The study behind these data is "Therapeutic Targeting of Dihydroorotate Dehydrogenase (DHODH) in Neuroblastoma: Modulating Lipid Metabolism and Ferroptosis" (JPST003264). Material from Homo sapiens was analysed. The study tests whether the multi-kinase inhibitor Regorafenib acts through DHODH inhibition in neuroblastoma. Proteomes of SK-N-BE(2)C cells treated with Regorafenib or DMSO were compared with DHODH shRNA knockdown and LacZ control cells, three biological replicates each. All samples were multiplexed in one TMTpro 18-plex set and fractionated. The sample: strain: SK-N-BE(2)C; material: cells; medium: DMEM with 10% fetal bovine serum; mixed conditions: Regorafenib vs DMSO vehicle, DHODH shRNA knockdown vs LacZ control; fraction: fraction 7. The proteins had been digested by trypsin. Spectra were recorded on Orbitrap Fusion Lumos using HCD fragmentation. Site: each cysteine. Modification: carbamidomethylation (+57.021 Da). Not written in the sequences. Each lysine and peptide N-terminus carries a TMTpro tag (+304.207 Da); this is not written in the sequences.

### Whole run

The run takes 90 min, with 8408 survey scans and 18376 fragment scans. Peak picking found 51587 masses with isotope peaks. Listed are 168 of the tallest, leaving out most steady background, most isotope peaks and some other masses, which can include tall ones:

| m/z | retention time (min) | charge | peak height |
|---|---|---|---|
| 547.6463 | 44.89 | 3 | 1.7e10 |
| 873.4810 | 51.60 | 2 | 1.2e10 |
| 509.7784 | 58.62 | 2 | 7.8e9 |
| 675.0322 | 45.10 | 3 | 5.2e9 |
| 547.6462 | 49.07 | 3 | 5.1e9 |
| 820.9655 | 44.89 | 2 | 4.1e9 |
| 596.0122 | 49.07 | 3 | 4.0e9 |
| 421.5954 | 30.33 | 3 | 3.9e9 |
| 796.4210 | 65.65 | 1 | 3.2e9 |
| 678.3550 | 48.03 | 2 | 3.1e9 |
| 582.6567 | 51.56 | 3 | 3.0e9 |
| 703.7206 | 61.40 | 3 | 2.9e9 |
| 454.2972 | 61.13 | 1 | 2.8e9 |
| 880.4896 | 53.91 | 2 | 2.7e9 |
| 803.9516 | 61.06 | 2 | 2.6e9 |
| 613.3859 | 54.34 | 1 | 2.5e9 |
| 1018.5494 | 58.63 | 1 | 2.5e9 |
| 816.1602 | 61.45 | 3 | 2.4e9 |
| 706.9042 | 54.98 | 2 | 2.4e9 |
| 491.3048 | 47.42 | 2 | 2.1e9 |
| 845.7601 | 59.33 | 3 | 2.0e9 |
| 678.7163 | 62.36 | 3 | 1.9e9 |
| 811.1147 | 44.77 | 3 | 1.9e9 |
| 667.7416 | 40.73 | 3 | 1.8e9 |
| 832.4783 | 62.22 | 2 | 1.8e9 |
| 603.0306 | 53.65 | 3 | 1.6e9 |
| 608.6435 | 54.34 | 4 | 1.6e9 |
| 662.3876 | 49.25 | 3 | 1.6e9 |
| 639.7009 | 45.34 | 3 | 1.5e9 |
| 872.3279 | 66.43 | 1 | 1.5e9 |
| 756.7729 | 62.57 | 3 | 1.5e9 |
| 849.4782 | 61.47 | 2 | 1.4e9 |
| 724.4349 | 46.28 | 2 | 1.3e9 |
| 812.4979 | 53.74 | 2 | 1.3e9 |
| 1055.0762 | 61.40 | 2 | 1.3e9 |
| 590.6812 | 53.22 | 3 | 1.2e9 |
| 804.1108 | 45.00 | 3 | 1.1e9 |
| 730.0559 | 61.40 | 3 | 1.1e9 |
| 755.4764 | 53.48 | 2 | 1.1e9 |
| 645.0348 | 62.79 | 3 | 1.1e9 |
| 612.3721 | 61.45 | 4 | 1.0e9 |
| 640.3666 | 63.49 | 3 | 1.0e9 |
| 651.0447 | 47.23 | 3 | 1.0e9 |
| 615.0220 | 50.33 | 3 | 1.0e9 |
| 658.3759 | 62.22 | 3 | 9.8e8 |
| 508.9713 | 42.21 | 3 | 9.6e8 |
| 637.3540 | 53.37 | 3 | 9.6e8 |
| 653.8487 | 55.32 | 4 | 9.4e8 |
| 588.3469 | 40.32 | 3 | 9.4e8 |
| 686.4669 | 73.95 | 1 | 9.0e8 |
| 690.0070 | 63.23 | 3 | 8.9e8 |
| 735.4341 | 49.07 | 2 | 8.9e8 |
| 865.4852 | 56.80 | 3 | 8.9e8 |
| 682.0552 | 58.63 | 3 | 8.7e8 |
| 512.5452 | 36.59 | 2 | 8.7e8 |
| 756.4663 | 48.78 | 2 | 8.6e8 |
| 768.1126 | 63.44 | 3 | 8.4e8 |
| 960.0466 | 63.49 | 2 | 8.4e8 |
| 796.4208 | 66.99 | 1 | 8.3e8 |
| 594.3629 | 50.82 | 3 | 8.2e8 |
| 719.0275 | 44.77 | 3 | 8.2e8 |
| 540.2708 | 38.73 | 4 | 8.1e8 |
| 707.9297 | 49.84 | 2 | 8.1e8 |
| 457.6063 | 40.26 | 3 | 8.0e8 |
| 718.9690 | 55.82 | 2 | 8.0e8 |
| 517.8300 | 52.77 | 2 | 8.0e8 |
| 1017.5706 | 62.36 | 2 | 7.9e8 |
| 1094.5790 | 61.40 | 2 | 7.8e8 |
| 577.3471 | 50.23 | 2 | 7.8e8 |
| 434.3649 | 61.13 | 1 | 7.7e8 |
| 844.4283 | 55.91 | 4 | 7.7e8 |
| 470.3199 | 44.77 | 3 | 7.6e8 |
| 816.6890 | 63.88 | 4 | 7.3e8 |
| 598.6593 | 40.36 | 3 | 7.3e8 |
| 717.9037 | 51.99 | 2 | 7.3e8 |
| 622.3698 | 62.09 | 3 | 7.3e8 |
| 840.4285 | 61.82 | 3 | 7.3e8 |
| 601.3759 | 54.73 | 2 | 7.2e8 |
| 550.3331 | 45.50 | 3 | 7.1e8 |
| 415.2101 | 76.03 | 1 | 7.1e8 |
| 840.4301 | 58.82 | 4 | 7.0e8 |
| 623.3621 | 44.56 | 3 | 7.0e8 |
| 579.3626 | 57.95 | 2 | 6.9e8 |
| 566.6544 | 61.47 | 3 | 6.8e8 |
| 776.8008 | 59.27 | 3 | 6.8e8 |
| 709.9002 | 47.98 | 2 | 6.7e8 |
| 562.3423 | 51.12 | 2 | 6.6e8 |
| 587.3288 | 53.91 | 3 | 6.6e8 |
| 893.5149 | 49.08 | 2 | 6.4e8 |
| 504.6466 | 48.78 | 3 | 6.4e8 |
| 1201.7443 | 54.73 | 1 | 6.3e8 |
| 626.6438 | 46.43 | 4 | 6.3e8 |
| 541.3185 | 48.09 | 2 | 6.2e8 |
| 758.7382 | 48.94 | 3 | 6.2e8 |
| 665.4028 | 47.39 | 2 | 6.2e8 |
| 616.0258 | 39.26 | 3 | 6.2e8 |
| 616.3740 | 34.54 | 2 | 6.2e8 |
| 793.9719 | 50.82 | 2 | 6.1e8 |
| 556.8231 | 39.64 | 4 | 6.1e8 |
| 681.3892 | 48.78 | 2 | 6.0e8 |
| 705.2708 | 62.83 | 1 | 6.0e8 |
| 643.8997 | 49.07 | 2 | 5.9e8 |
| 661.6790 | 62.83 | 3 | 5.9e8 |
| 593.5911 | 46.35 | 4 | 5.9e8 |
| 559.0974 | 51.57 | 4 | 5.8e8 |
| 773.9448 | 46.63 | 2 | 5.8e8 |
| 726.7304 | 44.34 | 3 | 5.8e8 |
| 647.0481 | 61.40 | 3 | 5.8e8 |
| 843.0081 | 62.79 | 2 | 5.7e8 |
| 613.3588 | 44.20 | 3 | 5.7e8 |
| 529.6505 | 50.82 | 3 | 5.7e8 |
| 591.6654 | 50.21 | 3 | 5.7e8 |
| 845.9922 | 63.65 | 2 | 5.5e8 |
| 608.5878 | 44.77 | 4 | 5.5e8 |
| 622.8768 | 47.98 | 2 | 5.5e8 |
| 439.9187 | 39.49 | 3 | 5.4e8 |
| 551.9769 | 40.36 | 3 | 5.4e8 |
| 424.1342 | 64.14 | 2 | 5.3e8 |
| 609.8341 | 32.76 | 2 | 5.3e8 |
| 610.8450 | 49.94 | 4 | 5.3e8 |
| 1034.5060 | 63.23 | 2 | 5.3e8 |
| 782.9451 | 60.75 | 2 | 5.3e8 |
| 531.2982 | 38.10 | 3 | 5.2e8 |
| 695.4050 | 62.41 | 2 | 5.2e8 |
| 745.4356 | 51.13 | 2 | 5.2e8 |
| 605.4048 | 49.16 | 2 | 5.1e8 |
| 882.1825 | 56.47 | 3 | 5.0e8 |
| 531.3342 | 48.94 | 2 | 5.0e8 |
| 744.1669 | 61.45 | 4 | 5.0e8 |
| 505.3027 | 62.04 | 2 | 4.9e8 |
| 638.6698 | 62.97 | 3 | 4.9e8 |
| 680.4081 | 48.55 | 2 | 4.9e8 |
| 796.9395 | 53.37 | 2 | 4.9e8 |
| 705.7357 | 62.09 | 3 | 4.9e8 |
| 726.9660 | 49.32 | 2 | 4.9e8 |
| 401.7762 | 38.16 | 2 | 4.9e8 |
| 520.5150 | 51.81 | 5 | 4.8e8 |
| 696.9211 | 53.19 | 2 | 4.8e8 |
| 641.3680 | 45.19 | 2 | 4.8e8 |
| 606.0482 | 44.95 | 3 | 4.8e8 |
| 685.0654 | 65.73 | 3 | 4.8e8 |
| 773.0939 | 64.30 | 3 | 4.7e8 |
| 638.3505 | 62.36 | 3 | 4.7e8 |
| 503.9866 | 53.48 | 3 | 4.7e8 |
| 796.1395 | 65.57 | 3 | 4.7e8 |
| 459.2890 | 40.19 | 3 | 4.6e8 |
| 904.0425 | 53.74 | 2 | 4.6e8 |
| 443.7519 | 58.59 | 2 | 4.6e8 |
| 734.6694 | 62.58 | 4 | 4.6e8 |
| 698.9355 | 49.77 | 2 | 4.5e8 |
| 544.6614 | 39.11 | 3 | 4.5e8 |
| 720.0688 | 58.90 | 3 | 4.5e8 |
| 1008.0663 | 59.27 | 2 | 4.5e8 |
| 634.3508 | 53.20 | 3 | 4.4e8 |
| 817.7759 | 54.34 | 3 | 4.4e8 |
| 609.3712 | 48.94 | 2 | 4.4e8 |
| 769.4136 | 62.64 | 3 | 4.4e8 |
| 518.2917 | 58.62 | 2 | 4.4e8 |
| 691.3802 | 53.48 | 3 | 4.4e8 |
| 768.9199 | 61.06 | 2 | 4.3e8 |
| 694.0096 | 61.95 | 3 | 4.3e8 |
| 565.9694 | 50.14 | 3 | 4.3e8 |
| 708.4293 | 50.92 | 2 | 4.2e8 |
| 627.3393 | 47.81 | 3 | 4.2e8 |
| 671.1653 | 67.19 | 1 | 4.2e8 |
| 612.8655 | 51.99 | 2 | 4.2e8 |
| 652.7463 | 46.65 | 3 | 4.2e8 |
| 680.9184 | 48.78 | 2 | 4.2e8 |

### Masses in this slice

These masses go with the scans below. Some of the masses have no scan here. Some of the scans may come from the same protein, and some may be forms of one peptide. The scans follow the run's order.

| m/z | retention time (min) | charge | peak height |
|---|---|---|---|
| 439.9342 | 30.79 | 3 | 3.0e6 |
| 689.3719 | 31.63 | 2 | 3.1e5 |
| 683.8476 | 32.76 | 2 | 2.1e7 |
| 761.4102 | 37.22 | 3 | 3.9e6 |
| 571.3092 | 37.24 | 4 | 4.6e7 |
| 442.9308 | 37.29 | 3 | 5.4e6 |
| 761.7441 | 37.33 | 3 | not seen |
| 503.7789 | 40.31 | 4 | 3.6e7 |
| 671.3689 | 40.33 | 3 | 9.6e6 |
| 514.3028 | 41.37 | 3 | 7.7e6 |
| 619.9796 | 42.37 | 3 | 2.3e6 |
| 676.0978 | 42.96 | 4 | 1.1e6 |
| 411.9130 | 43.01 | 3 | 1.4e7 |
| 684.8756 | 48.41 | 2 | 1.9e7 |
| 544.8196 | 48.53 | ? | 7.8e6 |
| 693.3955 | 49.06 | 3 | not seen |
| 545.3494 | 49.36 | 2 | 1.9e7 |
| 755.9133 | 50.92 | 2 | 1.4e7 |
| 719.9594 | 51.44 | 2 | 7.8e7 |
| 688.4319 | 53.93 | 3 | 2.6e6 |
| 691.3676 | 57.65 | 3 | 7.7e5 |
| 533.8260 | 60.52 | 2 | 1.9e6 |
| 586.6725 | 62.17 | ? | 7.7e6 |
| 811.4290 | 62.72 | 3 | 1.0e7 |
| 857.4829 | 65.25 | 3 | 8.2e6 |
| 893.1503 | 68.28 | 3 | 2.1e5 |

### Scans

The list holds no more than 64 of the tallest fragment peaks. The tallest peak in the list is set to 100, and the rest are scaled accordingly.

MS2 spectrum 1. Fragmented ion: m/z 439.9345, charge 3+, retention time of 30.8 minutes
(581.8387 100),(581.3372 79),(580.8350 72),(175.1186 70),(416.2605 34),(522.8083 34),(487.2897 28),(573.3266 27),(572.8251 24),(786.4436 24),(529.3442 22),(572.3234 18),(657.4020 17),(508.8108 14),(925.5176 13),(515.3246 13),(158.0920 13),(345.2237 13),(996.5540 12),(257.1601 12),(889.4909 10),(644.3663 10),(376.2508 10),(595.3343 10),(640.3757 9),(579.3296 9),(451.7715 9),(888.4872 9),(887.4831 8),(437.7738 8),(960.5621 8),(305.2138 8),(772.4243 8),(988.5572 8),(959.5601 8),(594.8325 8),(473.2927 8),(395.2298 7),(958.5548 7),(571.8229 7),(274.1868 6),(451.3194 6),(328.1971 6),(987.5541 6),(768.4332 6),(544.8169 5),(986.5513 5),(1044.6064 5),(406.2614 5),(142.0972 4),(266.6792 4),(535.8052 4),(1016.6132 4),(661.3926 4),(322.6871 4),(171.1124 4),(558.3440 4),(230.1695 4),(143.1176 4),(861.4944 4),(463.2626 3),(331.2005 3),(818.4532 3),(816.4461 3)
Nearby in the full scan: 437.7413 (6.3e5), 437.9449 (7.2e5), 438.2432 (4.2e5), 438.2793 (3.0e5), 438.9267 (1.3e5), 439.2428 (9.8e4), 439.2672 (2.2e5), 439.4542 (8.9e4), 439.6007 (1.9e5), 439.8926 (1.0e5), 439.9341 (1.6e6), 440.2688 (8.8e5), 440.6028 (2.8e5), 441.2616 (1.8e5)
Top candidate: AREQLAAVR (prob. 0.99)
Source protein: UBX domain-containing protein 1 (UBXN1, Q04323)
Fragment matches: 175.12: y1; 274.19: y2; 345.22: y3; 416.26: y4; 529.34: y5; 657.40: y6; 786.44: y7; 376.25: b1; 266.68: b2 2+; 661.39: b3; 331.20: b3 2+; 395.23: b4 2+; 451.77: b5 2+; 487.29: b6 2+; 1044.61: b7; 522.81: b7 2+; 158.09: y1-NH3; 257.16: y2-NH3; 328.20: y3-NH3; 640.38: y6-NH3; 768.43: y7-H2O; 925.52: y8-NH3; 463.26: y8-NH3 2+; 515.32: b2-NH3; 644.37: b3-NH3; 322.69: b3-NH3 2+; 772.42: b4-NH3; 1016.61: a7; 143.12: AV-CO internal; 171.11: AV internal; 305.21: intact tag

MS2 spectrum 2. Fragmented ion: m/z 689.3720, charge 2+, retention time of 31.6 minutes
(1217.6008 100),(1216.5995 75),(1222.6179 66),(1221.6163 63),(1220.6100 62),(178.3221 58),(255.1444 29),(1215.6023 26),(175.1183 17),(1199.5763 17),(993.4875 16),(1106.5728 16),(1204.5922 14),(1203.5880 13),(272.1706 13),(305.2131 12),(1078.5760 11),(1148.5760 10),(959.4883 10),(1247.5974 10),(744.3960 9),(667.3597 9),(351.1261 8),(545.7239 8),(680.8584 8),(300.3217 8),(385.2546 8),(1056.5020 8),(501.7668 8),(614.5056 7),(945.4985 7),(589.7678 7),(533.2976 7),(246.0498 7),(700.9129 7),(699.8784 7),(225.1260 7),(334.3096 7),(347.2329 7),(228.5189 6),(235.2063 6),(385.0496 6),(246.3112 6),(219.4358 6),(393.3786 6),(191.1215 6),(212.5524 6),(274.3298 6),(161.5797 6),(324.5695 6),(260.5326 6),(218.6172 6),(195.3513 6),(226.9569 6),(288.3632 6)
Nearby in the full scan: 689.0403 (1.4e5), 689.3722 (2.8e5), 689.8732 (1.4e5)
Top candidate: NNTGGSTGLPR (prob. 0.99)
Source protein: Centrosomal protein of 131 kDa (CEP131, Q9UPN4)
Fragment matches: 175.12: y1; 272.17: y2; 385.25: y3; 744.40: y8; 959.49: y10; 533.30: b2; 993.49: b8; 1106.57: b9; 255.14: y2-NH3; 1078.58: a9; 680.86: prec-NH3 2+; 305.21: intact tag

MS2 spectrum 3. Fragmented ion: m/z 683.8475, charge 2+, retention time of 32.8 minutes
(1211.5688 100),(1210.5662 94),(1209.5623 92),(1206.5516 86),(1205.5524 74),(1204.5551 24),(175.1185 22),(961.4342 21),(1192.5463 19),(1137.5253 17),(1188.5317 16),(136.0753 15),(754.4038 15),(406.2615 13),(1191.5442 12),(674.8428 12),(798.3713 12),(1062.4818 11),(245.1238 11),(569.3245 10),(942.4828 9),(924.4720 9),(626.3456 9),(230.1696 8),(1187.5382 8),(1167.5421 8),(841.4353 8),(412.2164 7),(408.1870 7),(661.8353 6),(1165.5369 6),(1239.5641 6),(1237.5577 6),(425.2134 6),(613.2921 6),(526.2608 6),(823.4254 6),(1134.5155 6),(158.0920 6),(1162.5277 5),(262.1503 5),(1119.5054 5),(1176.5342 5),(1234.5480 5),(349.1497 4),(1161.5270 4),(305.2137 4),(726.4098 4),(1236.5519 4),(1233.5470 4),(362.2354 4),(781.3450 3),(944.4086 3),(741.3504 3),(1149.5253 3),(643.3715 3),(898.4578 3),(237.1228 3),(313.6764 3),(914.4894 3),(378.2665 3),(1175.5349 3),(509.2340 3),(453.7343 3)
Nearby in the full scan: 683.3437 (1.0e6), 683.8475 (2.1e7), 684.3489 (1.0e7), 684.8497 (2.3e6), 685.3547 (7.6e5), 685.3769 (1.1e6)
Top candidate: TYGQSTYSR (prob. 0.99)
Source protein: 26S proteasome regulatory subunit 7 (PSMC2, P35998)
Fragment matches: 175.12: y1; 262.15: y2; 425.21: y3; 526.26: y4; 613.29: y5; 741.35: y6; 798.37: y7; 961.43: y8; 406.26: b1; 569.32: b2; 626.35: b3; 754.40: b4; 841.44: b5; 942.48: b6; 158.09: y1-NH3; 245.12: y2-NH3; 408.19: y3-NH3; 509.23: y4-NH3; 781.35: y7-NH3; 944.41: y8-NH3; 823.43: b5-H2O; 924.47: b6-H2O; 378.27: a1; 726.41: a4; 914.49: a6; 674.84: prec-H2O 2+; 349.15: YGQ internal; 136.08: imm. Y; 305.21: intact tag

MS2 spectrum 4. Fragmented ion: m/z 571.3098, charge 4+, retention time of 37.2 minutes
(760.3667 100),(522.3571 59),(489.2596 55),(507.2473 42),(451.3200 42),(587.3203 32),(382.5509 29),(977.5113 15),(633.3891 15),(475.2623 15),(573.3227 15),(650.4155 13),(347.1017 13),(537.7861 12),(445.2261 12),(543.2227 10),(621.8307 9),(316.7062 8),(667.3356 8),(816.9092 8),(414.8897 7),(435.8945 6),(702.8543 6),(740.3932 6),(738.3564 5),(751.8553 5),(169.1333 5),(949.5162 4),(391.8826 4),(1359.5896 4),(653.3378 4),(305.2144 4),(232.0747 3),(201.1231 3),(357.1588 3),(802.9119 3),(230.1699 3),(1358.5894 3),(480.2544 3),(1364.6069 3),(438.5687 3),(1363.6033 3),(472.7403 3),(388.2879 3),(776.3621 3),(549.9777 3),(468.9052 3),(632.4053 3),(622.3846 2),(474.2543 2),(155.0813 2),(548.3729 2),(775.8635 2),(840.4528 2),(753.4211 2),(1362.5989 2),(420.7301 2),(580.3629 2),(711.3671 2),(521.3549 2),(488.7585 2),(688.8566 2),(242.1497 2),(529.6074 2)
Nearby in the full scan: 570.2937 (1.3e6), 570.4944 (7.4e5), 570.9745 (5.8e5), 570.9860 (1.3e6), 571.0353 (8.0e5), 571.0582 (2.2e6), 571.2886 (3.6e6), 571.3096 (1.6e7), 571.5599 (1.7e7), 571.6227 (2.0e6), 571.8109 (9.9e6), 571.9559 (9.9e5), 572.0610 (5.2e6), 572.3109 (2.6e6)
Top candidate: RYESHPVCADLQAK (prob. 0.99)
Source protein: MICOS complex subunit MIC19 (CHCHD3, Q9NX63)
Fragment matches: 451.32: y1; 522.36: y2; 650.42: y3; 753.42: b3; 840.45: b4; 420.73: b4 2+; 977.51: b5; 489.26: b5 2+; 537.79: b6 2+; 587.32: b7 2+; 391.88: b7 3+; 667.34: b8 2+; 445.23: b8 3+; 702.85: b9 2+; 468.91: b9 3+; 760.37: b10 2+; 507.25: b10 3+; 816.91: b11 2+; 632.41: y3-H2O; 633.39: y3-NH3; 480.25: b5-H2O 2+; 751.86: b10-NH3 2+; 949.52: a5; 232.07: CA internal; 242.15: LQ internal; 347.10: CAD internal; 357.16: PVC internal; 543.22: PVCAD internal; 305.21: intact tag

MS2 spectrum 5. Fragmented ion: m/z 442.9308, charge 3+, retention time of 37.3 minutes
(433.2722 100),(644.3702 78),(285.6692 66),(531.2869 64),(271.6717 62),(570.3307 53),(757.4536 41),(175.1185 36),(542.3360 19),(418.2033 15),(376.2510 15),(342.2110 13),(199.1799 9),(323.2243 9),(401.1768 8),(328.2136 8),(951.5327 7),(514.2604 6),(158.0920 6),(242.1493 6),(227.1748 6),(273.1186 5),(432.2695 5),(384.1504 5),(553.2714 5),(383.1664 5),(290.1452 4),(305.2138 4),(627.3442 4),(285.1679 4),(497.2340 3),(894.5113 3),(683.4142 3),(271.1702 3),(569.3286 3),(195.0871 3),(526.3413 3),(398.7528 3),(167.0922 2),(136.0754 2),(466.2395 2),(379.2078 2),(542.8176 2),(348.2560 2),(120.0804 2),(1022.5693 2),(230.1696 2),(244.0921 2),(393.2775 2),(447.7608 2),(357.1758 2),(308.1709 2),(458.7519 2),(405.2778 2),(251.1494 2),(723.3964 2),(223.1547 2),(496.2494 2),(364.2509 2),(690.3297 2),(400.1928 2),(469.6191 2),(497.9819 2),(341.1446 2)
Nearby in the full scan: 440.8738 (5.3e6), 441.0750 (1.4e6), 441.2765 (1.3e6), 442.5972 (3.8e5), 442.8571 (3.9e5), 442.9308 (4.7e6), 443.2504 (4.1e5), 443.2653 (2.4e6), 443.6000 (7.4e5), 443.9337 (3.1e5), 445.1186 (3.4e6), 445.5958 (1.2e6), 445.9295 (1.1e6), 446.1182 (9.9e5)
Top candidate: AGHLILQDR (prob. 0.99)
Source protein: 28S rRNA (cytosine-C(5))-methyltransferase (NSUN5, Q96P11) (or a close relative)
Fragment matches: 175.12: y1; 290.15: y2; 418.20: y3; 531.29: y4; 644.37: y5; 757.45: y6; 894.51: y7; 447.76: y7 2+; 951.53: y8; 376.25: b1; 433.27: b2; 570.33: b3; 285.67: b3 2+; 683.41: b4; 342.21: b4 2+; 398.75: b5 2+; 158.09: y1-NH3; 273.12: y2-NH3; 400.19: y3-H2O; 401.18: y3-NH3; 514.26: y4-NH3; 627.34: y5-NH3; 348.26: a1; 405.28: a2; 542.34: a3; 167.09: GH-CO internal; 195.09: GH internal; 199.18: LI-CO internal; 223.15: HL-CO internal; 227.17: LI internal; 242.15: LQ internal; 244.09: QD internal; 251.15: HL internal; 308.17: GHL internal; 357.18: LQD internal; 305.21: intact tag

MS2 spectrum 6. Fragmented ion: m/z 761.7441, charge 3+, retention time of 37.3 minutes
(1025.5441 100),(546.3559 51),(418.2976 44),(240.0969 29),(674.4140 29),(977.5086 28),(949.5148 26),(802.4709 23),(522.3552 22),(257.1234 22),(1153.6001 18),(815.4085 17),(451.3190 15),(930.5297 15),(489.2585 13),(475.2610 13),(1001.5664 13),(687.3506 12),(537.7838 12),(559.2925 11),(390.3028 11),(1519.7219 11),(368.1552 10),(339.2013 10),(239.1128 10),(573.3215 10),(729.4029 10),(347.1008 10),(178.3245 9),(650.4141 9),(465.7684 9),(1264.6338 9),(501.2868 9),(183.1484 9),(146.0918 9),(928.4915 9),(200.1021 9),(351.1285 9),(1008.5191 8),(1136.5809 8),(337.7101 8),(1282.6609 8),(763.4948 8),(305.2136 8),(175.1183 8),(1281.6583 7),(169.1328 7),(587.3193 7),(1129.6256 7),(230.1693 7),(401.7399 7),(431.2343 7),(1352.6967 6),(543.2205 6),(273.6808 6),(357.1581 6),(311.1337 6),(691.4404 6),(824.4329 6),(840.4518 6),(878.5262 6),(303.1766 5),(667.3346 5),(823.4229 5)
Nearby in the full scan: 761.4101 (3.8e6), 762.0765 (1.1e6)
Top candidate: RYESHPVCADLQAK picked at isotope +1 (prob. 0.99)
Source protein: MICOS complex subunit MIC19 (CHCHD3, Q9NX63)
Fragment matches: 451.32: y1; 522.36: y2; 650.41: y3; 763.49: y4; 878.53: y5; 840.45: b4; 977.51: b5; 489.26: b5 2+; 537.78: b6 2+; 587.32: b7 2+; 667.33: b8 2+; 1519.72: b10; 823.42: b4-NH3; 949.51: a5; 305.21: intact tag; 824.43: b4-NH3 M+1
Probably co-isolated: LQQQQAQQPLQQQQQR/3 at m/z 761.41, with 175.12: y1; 303.18: y2; 431.23: y3; 546.36: b2; 559.29: y4; 674.41: b3; 687.35: y5; 802.47: b4; 815.41: y6; 928.49: y7; 930.53: b5; 1001.57: b6; 1025.54: y8; 1129.63: b7; 1153.60: y9; 1281.66: y10; 1352.70: y11

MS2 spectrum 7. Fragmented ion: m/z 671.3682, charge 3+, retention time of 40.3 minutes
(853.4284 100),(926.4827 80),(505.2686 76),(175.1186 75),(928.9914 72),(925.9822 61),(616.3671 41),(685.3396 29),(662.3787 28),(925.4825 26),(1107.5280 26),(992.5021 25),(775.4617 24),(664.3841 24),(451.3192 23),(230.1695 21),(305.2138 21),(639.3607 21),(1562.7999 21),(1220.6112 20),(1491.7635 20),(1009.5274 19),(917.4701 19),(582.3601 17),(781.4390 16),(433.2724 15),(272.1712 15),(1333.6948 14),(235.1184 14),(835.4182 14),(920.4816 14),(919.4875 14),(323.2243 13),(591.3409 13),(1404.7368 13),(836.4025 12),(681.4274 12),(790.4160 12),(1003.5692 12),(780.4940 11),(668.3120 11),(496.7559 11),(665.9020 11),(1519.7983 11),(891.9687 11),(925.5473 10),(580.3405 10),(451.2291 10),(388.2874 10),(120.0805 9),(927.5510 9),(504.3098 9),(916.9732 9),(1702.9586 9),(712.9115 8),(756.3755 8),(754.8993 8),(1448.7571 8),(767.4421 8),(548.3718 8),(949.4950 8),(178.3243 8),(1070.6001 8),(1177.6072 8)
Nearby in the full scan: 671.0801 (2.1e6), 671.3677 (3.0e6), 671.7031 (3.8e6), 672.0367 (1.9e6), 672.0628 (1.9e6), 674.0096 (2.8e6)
Top candidate: QASALIDRPAPHFER (prob. 0.99)
Source protein: Protein 4.1 (EPB41, P11171)
Fragment matches: 175.12: y1; 451.23: y3; 685.34: y5; 756.38: y6; 853.43: y7; 1009.53: y8; 505.27: y8 2+; 754.90: y13 2+; 790.42: y14 2+; 433.27: b1; 504.31: b2; 591.34: b3; 662.38: b4; 775.46: b5; 1003.57: b7; 580.34: b8 2+; 664.38: b10 2+; 712.91: b11 2+; 781.44: b12 2+; 919.49: b14 2+; 668.31: y5-NH3; 835.42: y7-H2O; 836.40: y7-NH3; 992.50: y8-NH3; 496.76: y8-NH3 2+; 1107.53: y9-NH3; 1220.61: y10-NH3; 1333.69: y11-NH3; 1404.74: y12-NH3; 1491.76: y13-NH3; 1562.80: y14-NH3; 235.12: PH internal; 120.08: imm. F; 305.21: intact tag

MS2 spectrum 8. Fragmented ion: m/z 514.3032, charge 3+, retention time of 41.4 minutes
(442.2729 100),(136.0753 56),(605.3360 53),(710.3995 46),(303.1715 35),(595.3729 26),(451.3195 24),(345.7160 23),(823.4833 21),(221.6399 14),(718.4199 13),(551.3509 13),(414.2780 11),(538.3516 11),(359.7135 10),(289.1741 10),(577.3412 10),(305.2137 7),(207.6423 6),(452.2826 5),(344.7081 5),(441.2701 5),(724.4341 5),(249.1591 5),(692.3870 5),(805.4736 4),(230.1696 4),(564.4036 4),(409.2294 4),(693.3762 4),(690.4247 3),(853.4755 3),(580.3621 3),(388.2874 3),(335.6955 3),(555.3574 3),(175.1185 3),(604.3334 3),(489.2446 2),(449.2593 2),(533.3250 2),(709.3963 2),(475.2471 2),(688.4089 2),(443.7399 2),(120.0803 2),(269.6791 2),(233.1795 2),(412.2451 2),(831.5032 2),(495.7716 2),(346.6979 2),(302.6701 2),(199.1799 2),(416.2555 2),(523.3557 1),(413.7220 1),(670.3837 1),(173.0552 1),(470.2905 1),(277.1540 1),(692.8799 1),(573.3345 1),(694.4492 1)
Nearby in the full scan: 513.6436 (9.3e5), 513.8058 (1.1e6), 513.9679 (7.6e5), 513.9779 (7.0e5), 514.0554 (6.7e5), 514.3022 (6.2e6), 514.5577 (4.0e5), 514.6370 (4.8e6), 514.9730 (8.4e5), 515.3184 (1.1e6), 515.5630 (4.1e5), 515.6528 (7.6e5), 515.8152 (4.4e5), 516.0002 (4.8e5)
Top candidate: HYILN[Deamidated]GSK (prob. 0.99)
Source protein: Complex I assembly factor ACAD9, mitochondrial (ACAD9, Q9H845) (or a close relative)
Fragment matches: 451.32: y1; 538.35: y2; 269.68: y2 2+; 595.37: y3; 710.40: y4; 823.48: y5; 412.25: y5 2+; 442.27: b1; 221.64: b1 2+; 605.34: b2; 303.17: b2 2+; 718.42: b3; 359.71: b3 2+; 831.50: b4; 416.26: b4 2+; 692.39: y4-H2O; 693.38: y4-NH3; 346.70: y4-H2O 2+; 805.47: y5-H2O; 414.28: a1; 577.34: a2; 690.42: a3; 173.06: N[Deamidated]G internal; 249.16: YI-CO internal; 277.15: YI internal; 136.08: imm. Y; 305.21: intact tag

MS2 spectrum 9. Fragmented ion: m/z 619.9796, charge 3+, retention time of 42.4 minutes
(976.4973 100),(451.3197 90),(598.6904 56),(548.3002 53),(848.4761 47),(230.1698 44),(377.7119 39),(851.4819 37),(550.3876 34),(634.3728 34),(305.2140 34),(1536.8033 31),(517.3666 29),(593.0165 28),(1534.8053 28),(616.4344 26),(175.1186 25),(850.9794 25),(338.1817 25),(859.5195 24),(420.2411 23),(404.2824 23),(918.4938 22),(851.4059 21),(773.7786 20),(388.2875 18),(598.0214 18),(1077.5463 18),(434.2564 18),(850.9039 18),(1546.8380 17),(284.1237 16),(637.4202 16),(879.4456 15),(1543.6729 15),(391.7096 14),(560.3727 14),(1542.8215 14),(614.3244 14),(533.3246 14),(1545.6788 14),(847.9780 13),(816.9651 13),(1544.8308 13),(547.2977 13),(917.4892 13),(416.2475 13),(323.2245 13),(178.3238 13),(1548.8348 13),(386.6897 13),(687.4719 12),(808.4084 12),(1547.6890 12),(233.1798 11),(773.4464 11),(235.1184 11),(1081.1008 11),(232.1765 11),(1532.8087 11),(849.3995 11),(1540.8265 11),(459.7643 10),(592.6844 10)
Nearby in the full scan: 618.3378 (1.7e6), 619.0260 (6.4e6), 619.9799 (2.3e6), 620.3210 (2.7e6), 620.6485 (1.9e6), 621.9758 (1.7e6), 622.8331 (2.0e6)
Top candidate: no peptide assigned

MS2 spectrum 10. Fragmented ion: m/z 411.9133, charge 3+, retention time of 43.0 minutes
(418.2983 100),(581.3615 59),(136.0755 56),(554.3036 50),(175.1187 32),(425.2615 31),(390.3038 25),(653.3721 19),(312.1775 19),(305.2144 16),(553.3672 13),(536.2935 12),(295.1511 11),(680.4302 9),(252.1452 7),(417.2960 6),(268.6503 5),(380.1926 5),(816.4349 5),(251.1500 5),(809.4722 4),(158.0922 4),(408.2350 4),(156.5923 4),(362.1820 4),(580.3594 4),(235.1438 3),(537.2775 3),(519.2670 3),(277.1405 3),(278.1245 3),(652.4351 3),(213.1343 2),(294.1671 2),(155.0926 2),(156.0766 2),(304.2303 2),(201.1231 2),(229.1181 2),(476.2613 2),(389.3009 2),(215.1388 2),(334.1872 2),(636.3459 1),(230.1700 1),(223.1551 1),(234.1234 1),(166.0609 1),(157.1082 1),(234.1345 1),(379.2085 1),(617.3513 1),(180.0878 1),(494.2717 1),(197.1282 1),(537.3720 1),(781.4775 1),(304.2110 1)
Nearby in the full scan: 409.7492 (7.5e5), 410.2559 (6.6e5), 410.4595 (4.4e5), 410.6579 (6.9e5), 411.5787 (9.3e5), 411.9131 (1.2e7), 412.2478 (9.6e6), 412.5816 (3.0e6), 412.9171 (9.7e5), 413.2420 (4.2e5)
Top candidate: LYVELHR (prob. 0.99)
Source protein: UBX domain-containing protein 1 (UBXN1, Q04323)
Fragment matches: 175.12: y1; 312.18: y2; 156.59: y2 2+; 425.26: y3; 213.13: y3 2+; 554.30: y4; 653.37: y5; 816.43: y6; 418.30: b1; 581.36: b2; 680.43: b3; 809.47: b4; 157.11: y1-H2O; 158.09: y1-NH3; 294.17: y2-H2O; 295.15: y2-NH3; 408.24: y3-NH3; 536.29: y4-H2O; 537.28: y4-NH3; 268.65: y4-H2O 2+; 636.35: y5-NH3; 390.30: a1; 553.37: a2; 652.44: a3; 781.48: a4; 201.12: VE-CO internal; 223.16: LH-CO internal; 229.12: VE internal; 251.15: LH internal; 362.18: ELH-H2O internal; 380.19: ELH internal; 136.08: imm. Y; 305.21: intact tag

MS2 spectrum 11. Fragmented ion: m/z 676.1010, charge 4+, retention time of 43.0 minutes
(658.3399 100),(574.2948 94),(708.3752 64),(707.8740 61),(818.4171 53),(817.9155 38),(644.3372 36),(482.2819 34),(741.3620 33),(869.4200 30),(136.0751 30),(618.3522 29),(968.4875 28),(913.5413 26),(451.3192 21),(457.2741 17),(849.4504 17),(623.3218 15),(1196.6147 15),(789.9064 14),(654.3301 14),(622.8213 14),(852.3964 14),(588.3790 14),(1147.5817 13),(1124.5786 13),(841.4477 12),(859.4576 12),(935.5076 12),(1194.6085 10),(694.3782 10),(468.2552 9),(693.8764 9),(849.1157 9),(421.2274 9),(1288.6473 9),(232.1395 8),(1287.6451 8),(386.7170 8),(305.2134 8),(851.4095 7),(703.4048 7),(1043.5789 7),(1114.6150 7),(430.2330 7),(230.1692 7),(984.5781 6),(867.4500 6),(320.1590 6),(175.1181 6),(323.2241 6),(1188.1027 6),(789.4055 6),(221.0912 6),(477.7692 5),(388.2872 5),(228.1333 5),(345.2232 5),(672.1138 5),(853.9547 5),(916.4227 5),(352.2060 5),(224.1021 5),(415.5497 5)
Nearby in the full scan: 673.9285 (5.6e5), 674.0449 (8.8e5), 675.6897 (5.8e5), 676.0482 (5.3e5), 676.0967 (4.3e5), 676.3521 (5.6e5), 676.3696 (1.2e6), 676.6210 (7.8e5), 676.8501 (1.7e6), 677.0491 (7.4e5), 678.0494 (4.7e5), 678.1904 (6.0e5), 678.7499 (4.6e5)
Top candidate: RVQSCPDPAVYGVVQSGDHIGR (prob. 0.99)
Source protein: (E3-independent) E2 ubiquitin-conjugating enzyme (UBE2O, Q9C0C9)
Fragment matches: 175.12: y1; 232.14: y2; 345.22: y3; 482.28: y4; 654.33: y6; 741.36: y7; 869.42: y8; 968.49: y9; 1124.58: y11; 1287.65: y12; 935.51: b5; 468.26: b5 2+; 1147.58: b7; 574.29: b7 2+; 622.82: b8 2+; 658.34: b9 2+; 707.87: b10 2+; 789.41: b11 2+; 817.92: b12 2+; 867.45: b13 2+; 851.41: y8-H2O; 852.40: y8-NH3; 221.09: YG internal; 228.13: VQ internal; 320.16: VYG internal; 136.08: imm. Y; 305.21: intact tag; 623.32: b8 2+ M+1; 708.38: b10 2+ M+1; 818.42: b12 2+ M+1; 1288.65: y12 M+1

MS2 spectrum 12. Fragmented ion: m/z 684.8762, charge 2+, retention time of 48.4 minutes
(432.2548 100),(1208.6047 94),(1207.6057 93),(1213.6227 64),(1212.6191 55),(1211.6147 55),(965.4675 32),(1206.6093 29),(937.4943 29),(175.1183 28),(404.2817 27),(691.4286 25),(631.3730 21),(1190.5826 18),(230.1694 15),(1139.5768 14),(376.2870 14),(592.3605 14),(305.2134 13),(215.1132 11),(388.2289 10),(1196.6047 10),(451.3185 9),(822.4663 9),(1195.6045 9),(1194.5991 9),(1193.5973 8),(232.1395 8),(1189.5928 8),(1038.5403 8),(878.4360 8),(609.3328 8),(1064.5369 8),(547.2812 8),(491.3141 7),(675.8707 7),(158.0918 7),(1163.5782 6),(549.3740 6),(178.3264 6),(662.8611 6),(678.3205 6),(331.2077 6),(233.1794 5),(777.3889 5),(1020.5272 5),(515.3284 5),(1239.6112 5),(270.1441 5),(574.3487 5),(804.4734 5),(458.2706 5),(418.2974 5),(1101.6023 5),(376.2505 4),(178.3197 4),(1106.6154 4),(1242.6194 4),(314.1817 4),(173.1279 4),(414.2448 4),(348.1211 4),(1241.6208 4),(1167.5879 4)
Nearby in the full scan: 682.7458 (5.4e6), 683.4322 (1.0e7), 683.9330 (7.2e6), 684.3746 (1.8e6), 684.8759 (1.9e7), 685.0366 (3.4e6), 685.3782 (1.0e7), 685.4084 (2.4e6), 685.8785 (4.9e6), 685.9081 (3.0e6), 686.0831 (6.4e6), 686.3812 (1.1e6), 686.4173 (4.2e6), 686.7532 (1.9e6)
Top candidate: VSTVMDTVGR (prob. 0.99)
Source protein: Complex I assembly factor ACAD9, mitochondrial (ACAD9, Q9H845)
Fragment matches: 175.12: y1; 232.14: y2; 331.21: y3; 432.25: y4; 547.28: y5; 678.32: y6; 777.39: y7; 878.44: y8; 965.47: y9; 404.28: b1; 491.31: b2; 592.36: b3; 691.43: b4; 822.47: b5; 937.49: b6; 1038.54: b7; 158.09: y1-NH3; 215.11: y2-NH3; 314.18: y3-NH3; 414.24: y4-H2O; 574.35: b3-H2O; 1020.53: b7-H2O; 376.29: a1; 675.87: prec-H2O 2+; 348.12: MDT internal; 305.21: intact tag

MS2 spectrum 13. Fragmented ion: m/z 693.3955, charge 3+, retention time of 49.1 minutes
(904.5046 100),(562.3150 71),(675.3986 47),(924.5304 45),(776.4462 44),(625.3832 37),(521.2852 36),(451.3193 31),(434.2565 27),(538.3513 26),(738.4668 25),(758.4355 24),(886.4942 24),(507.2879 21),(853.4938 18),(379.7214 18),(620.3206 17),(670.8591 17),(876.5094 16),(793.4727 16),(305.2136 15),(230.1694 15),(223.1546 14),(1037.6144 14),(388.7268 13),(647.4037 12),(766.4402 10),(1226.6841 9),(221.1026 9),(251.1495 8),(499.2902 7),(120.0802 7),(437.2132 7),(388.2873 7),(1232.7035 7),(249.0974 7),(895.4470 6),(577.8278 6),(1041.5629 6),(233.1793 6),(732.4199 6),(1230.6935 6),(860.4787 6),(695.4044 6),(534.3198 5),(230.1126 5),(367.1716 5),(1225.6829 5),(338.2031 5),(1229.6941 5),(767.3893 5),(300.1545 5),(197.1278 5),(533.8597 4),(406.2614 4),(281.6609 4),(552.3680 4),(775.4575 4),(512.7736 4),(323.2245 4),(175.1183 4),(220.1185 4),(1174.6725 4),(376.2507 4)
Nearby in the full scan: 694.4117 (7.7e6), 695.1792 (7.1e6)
Top candidate: EQITQHIADLSSK (prob. 0.99)
Source protein: DNA ligase 3 (LIG3, P49916)
Fragment matches: 451.32: y1; 538.35: y2; 625.38: y3; 738.47: y4; 853.49: y5; 924.53: y6; 1037.61: y7; 1174.67: y8; 434.26: b1; 562.32: b2; 675.40: b3; 776.45: b4; 904.50: b5; 1041.56: b6; 521.29: b6 2+; 577.83: b7 2+; 1225.68: b8; 670.86: b9 2+; 758.44: b4-H2O; 886.49: b5-H2O; 512.77: b6-NH3 2+; 406.26: a1; 534.32: a2; 647.40: a3; 876.51: a5; 223.15: HI-CO internal; 230.11: TQ internal; 251.15: HI internal; 300.15: IAD internal; 367.17: TQH internal; 437.21: HIAD internal; 305.21: intact tag

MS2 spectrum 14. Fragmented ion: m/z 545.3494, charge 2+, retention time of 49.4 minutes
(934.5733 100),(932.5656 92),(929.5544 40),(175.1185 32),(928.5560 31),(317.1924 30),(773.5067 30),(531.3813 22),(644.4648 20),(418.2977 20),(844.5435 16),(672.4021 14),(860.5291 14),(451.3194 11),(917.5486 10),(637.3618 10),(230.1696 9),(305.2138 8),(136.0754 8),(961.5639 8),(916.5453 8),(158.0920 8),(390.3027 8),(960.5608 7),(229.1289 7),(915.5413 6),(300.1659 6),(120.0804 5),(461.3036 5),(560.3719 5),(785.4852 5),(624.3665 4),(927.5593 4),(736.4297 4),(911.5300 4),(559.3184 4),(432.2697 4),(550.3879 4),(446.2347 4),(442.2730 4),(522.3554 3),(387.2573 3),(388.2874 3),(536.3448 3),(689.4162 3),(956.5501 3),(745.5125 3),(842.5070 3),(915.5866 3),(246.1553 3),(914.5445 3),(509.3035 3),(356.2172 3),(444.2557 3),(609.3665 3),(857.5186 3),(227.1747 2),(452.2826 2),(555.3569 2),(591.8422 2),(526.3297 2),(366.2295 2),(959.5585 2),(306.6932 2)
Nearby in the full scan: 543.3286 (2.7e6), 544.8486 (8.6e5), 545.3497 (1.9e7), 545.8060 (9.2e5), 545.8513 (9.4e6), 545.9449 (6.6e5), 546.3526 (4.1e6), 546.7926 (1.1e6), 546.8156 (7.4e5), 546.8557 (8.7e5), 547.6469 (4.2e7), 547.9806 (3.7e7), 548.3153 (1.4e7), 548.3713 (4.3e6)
Top candidate: ILLEAAR (prob. 0.65); else ILIEAAR (prob. 0.35)
Source protein: 4-trimethylaminobutyraldehyde dehydrogenase (ALDH9A1, P49189) (or a close relative)
Fragment matches for the first candidate: 175.12: y1; 246.16: y2; 317.19: y3; 446.23: y4; 559.32: y5; 672.40: y6; 418.30: b1; 531.38: b2; 644.46: b3; 773.51: b4; 844.54: b5; 915.59: b6; 158.09: y1-NH3; 229.13: y2-NH3; 300.17: y3-NH3; 390.30: a1; 745.51: a4; 536.34: prec-H2O 2+; 356.22: LLE internal; 305.21: intact tag

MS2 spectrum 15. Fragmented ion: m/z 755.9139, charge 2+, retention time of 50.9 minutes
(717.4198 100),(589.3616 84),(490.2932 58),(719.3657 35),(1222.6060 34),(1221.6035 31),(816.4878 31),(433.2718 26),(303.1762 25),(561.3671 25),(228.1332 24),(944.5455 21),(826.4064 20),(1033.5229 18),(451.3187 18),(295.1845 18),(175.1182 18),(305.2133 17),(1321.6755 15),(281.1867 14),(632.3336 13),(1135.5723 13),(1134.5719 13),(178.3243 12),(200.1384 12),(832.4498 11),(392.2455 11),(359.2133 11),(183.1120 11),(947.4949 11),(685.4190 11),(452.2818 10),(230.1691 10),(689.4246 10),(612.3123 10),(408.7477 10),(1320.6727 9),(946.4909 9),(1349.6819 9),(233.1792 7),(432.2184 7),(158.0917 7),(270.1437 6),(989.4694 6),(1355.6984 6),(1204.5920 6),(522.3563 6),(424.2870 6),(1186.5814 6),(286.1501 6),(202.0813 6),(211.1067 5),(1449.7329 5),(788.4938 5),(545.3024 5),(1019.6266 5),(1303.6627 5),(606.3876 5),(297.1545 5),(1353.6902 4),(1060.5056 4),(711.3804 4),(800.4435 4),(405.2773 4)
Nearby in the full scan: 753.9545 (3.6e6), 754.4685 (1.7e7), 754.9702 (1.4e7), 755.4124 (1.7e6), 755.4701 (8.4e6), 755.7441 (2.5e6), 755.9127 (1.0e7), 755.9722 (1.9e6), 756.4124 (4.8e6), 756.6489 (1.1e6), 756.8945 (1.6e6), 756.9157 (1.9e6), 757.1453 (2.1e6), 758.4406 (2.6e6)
Top candidate: FCVDYAK (prob. 0.90)
Source protein: DNA ligase 3 (LIG3, P49916)
Fragment matches: 451.32: y1; 522.36: y2; 685.42: y3; 800.44: y4; 452.28: b1; 612.31: b2; 711.38: b3; 826.41: b4; 989.47: b5; 1060.51: b6; 424.29: a1; 305.21: intact tag

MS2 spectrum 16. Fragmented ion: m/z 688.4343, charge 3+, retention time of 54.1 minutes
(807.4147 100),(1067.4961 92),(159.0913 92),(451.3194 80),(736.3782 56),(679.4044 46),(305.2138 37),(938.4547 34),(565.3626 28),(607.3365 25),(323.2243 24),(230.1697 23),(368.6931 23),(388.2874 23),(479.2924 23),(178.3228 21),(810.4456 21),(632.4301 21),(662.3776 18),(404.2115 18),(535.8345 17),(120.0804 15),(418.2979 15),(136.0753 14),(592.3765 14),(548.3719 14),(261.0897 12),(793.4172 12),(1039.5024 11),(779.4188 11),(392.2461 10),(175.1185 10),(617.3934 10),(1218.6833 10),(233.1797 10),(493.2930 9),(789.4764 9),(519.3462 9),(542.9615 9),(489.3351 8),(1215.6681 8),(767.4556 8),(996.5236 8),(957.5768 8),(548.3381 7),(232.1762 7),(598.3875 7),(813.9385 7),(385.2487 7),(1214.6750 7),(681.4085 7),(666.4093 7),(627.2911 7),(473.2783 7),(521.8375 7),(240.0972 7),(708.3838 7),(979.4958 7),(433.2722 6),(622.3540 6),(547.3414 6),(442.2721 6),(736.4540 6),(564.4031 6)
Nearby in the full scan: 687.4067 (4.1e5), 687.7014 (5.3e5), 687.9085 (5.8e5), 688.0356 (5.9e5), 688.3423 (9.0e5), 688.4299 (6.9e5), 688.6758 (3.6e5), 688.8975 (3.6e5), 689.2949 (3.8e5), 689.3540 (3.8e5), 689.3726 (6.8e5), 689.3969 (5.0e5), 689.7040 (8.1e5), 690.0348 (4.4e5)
Top candidate: RSPALQILLTNTK (prob. 0.90)
Source protein: Mevalonate kinase (MVK, Q03426)
Fragment matches: 451.32: y1; 666.41: y3; 767.46: y4; 957.58: b6; 479.29: b6 2+; 535.83: b7 2+; 592.38: b8 2+; 305.21: intact tag

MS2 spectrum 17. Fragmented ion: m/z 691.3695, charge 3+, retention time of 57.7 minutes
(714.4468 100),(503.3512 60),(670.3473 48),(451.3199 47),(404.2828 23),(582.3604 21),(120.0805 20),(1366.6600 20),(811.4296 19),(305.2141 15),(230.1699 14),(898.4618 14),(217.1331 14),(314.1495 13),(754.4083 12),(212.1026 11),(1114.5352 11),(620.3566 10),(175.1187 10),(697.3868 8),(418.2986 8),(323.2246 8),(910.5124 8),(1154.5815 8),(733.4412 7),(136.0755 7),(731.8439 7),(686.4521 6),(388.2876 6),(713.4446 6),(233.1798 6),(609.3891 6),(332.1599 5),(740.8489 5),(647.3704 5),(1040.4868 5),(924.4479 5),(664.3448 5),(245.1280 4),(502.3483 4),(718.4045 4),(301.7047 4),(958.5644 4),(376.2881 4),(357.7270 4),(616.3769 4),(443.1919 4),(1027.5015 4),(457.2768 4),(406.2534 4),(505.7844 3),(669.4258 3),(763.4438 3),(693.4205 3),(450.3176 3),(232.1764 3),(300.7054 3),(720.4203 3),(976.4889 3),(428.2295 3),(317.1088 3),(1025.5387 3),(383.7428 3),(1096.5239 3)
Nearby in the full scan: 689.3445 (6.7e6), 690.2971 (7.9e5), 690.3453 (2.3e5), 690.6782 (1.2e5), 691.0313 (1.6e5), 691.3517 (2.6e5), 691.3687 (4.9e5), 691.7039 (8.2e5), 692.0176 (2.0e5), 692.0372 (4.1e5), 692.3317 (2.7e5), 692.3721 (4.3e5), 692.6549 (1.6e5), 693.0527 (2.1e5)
Top candidate: VVPNPFSESGGDMK (prob. 0.99)
Source protein: DNA ligase 3 (LIG3, P49916)
Fragment matches: 451.32: y1; 582.36: y2; 697.39: y3; 754.41: y4; 811.43: y5; 898.46: y6; 1027.50: y7; 1114.54: y8; 404.28: b1; 503.35: b2; 714.45: b4; 958.56: b6; 1096.52: y8-H2O; 376.29: a1; 686.45: a4; 212.10: PN internal; 217.13: PF-CO internal; 245.13: PF internal; 314.15: PFS-H2O internal; 317.11: SGGD internal; 332.16: PFS internal; 120.08: imm. F; 305.21: intact tag

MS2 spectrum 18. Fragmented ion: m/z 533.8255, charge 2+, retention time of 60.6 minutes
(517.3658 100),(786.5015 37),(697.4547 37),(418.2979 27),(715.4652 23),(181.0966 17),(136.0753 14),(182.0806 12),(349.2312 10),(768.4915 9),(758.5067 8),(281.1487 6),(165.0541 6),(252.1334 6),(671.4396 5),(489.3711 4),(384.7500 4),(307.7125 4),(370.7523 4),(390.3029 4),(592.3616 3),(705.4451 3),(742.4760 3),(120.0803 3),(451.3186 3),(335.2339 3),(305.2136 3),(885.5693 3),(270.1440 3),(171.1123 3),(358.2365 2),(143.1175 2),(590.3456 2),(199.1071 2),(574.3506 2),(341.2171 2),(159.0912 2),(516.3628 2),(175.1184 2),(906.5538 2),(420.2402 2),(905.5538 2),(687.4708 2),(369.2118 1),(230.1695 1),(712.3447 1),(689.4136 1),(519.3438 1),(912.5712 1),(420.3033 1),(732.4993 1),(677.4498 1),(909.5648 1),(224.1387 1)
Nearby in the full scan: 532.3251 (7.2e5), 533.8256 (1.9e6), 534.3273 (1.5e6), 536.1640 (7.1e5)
Top candidate: LVPTAVY (prob. 0.95)
Source protein: PH-interacting protein (PHIP, Q8WWQ0)
Fragment matches: 182.08: y1; 281.15: y2; 418.30: b1; 517.37: b2; 715.47: b4; 786.50: b5; 885.57: b6; 697.45: b4-H2O; 768.49: b5-H2O; 390.30: a1; 489.37: a2; 687.47: a4; 758.51: a5; 143.12: AV-CO internal; 171.11: AV internal; 181.10: PT-H2O internal; 199.11: PT internal; 252.13: PTA-H2O internal; 270.14: PTA internal; 369.21: VPTA internal; 136.08: imm. Y; 305.21: intact tag

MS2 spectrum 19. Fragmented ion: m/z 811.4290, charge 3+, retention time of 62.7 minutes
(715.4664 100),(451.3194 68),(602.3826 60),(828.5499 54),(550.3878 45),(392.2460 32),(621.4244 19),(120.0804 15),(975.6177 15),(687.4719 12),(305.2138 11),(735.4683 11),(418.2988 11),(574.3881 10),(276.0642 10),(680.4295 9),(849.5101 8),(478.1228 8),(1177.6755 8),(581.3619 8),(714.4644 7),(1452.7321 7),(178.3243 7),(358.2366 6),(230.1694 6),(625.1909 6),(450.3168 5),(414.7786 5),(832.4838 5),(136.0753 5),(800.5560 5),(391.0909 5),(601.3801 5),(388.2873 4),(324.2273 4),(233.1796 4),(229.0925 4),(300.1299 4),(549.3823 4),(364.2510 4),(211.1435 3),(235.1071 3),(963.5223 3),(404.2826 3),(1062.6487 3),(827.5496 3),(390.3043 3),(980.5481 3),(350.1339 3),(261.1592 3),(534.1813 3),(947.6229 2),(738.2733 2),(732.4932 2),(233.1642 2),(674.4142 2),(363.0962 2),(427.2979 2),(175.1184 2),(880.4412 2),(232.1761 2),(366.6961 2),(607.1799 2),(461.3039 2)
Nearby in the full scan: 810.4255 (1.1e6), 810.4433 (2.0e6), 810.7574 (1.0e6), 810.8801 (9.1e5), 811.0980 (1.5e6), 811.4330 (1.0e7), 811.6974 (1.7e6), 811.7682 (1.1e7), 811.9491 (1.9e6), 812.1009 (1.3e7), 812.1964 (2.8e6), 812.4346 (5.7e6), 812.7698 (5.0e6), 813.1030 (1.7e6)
Top candidate: SPLIIFSDCDMNNAVK (prob. 0.99)
Source protein: 4-trimethylaminobutyraldehyde dehydrogenase (ALDH9A1, P49189)
Fragment matches: 451.32: y1; 550.39: y2; 621.42: y3; 735.47: y4; 849.51: y5; 980.55: y6; 392.25: b1; 602.38: b3; 715.47: b4; 828.55: b5; 975.62: b6; 1062.65: b7; 1177.68: b8; 1452.73: b10; 832.48: y5-NH3; 963.52: y6-NH3; 364.25: a1; 461.30: a2; 574.39: a3; 687.47: a4; 800.56: a5; 947.62: a6; 211.14: PL internal; 229.09: NN internal; 233.16: IF-CO internal; 235.11: FS internal; 261.16: IF internal; 276.06: DC internal; 300.13: NNA internal; 324.23: PLI internal; 350.13: FSD internal; 363.10: SDC internal; 391.09: DCD internal; 478.12: SDCD internal; 120.08: imm. F; 305.21: intact tag

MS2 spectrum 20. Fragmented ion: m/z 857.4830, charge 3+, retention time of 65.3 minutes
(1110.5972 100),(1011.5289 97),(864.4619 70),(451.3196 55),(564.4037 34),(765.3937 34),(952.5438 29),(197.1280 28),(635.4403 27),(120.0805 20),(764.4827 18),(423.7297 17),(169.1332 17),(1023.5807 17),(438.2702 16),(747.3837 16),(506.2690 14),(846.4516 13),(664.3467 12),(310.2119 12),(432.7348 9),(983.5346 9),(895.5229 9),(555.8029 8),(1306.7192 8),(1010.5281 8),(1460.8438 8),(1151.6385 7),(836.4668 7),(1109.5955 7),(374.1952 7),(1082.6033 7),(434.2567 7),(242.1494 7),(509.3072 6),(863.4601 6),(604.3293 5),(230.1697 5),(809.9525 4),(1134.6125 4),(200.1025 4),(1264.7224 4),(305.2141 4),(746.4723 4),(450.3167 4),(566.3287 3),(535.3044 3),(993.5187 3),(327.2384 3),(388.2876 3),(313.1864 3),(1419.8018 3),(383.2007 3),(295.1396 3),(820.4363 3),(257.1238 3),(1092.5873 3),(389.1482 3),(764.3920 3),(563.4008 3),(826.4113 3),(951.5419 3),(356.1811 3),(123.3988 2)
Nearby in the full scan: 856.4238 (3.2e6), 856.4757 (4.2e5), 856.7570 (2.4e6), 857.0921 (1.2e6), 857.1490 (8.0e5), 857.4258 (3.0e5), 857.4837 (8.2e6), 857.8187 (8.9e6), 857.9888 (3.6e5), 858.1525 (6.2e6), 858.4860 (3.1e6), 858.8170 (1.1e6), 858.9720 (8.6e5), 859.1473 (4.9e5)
Top candidate: ETETVFVPVIQAGMEALK (prob. 0.99)
Source protein: Protein transport protein Sec24C (SEC24C, P53992)
Fragment matches: 451.32: y1; 564.40: y2; 635.44: y3; 764.48: y4; 895.52: y5; 952.54: y6; 1023.58: y7; 1151.64: y8; 1264.72: y9; 1460.84: y11; 434.26: b1; 535.30: b2; 664.35: b3; 765.39: b4; 864.46: b5; 1011.53: b6; 1110.60: b7; 1306.72: b9; 1419.80: b10; 746.47: y4-H2O; 1134.61: y8-NH3; 747.38: b4-H2O; 846.45: b5-H2O; 993.52: b6-H2O; 1092.59: b7-H2O; 836.47: a5; 983.53: a6; 1082.60: a7; 169.13: VP-CO internal; 197.13: VP internal; 200.10: QA internal; 242.15: IQ internal; 257.12: QAG internal; 310.21: PVI internal; 313.19: IQA internal; 389.15: AGME internal; 438.27: PVIQ internal; 509.31: PVIQA internal; 566.33: PVIQAG internal; 120.08: imm. F; 305.21: intact tag

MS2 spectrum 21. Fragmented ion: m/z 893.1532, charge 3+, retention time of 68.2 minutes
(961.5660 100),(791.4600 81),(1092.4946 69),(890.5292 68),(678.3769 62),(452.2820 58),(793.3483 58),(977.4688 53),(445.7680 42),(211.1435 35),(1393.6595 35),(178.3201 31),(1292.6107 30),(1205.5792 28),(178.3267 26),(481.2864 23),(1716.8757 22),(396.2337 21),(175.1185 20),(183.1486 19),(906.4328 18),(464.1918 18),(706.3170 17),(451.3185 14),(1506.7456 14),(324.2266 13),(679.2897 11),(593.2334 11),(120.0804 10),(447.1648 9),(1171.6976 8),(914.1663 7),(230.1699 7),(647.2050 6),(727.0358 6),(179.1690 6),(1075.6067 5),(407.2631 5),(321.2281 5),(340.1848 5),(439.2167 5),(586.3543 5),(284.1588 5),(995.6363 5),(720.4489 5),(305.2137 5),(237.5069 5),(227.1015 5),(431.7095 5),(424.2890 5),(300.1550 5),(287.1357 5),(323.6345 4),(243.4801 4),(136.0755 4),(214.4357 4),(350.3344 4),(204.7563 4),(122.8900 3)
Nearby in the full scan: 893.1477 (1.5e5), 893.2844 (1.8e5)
Top candidate: FPEIVAPLLTSIDAISLECER (prob. 0.99)
Source protein: Mevalonate kinase (MVK, Q03426)
Fragment matches: 175.12: y1; 464.19: y3; 593.23: y4; 706.32: y5; 793.35: y6; 906.43: y7; 977.47: y8; 1092.49: y9; 1205.58: y10; 1292.61: y11; 1393.66: y12; 1506.75: y13; 1716.88: y15; 452.28: b1; 678.38: b3; 791.46: b4; 890.53: b5; 961.57: b6; 1171.70: b8; 287.14: y2-NH3; 447.16: y3-NH3; 424.29: a1; 183.15: PL-CO internal; 211.14: PL internal; 227.10: PE internal; 300.16: IDA internal; 324.23: PLL internal; 340.18: PEI internal; 120.08: imm. F; 305.21: intact tag

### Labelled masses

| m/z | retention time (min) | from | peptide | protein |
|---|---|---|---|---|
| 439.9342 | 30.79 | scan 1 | AREQLAAVR | UBXN1 |
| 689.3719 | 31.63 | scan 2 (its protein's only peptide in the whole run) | NNTGGSTGLPR | CEP131 (rests on one peptide) |
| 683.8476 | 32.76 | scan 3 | TYGQSTYSR | PSMC2 |
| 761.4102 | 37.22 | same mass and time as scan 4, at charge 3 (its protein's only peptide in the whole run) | RYESHPVCADLQAK | CHCHD3 (rests on one peptide) |
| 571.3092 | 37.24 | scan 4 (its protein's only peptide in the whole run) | RYESHPVCADLQAK | CHCHD3 (rests on one peptide) |
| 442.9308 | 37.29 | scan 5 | AGHLILQDR | NSUN5 (or a close relative) |
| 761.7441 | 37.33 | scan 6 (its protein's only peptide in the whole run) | RYESHPVCADLQAK picked at isotope +1 | CHCHD3 (rests on one peptide) |
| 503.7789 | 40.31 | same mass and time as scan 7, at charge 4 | QASALIDRPAPHFER | EPB41 |
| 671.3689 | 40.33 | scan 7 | QASALIDRPAPHFER | EPB41 |
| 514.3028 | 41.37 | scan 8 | HYILN[Deamidated]GSK | ACAD9 (or a close relative) |
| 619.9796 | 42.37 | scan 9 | unassigned | - |
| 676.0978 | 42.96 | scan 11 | RVQSCPDPAVYGVVQSGDHIGR | UBE2O |
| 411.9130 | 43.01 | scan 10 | LYVELHR | UBXN1 |
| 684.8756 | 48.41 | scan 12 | VSTVMDTVGR | ACAD9 |
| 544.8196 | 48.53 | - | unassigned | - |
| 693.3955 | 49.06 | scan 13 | EQITQHIADLSSK | LIG3 |
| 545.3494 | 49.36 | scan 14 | ILLEAAR (I or L uncertain) | ALDH9A1 (or a close relative) |
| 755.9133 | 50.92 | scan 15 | FCVDYAK | LIG3 |
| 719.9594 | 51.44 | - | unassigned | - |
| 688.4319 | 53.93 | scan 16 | RSPALQILLTNTK | MVK |
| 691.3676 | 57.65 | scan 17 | VVPNPFSESGGDMK | LIG3 |
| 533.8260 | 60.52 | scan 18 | LVPTAVY | PHIP |
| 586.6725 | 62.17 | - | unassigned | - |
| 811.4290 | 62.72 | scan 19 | SPLIIFSDCDMNNAVK | ALDH9A1 |
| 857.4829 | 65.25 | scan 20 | ETETVFVPVIQAGMEALK | SEC24C |
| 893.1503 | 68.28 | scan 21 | FPEIVAPLLTSIDAISLECER | MVK |

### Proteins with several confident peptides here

- Scans 1 and 10: 2 peptides of UBX domain-containing protein 1 (UBXN1, Q04323). These scans cover residues 232-247 of its 297 residues.
- Scans 8 and 12: 2 peptides of Complex I assembly factor ACAD9, mitochondrial (ACAD9, Q9H845). These scans cover residues 204-211 and 460-469 of its 621 residues. 1 of the peptides could also come from a close relative.
- Scans 13, 15 and 17: 3 peptides of DNA ligase 3 (LIG3, P49916). These scans cover residues 93-99, 122-135 and 175-187 of its 1009 residues.
- Scans 14 and 19: 2 peptides of 4-trimethylaminobutyraldehyde dehydrogenase (ALDH9A1, P49189). These scans cover residues 76-82 and 259-274 of its 494 residues. 1 of the peptides could also come from a close relative.
- Scans 16 and 21: 2 peptides of Mevalonate kinase (MVK, Q03426). These scans cover residues 226-238 and 257-277 of its 396 residues.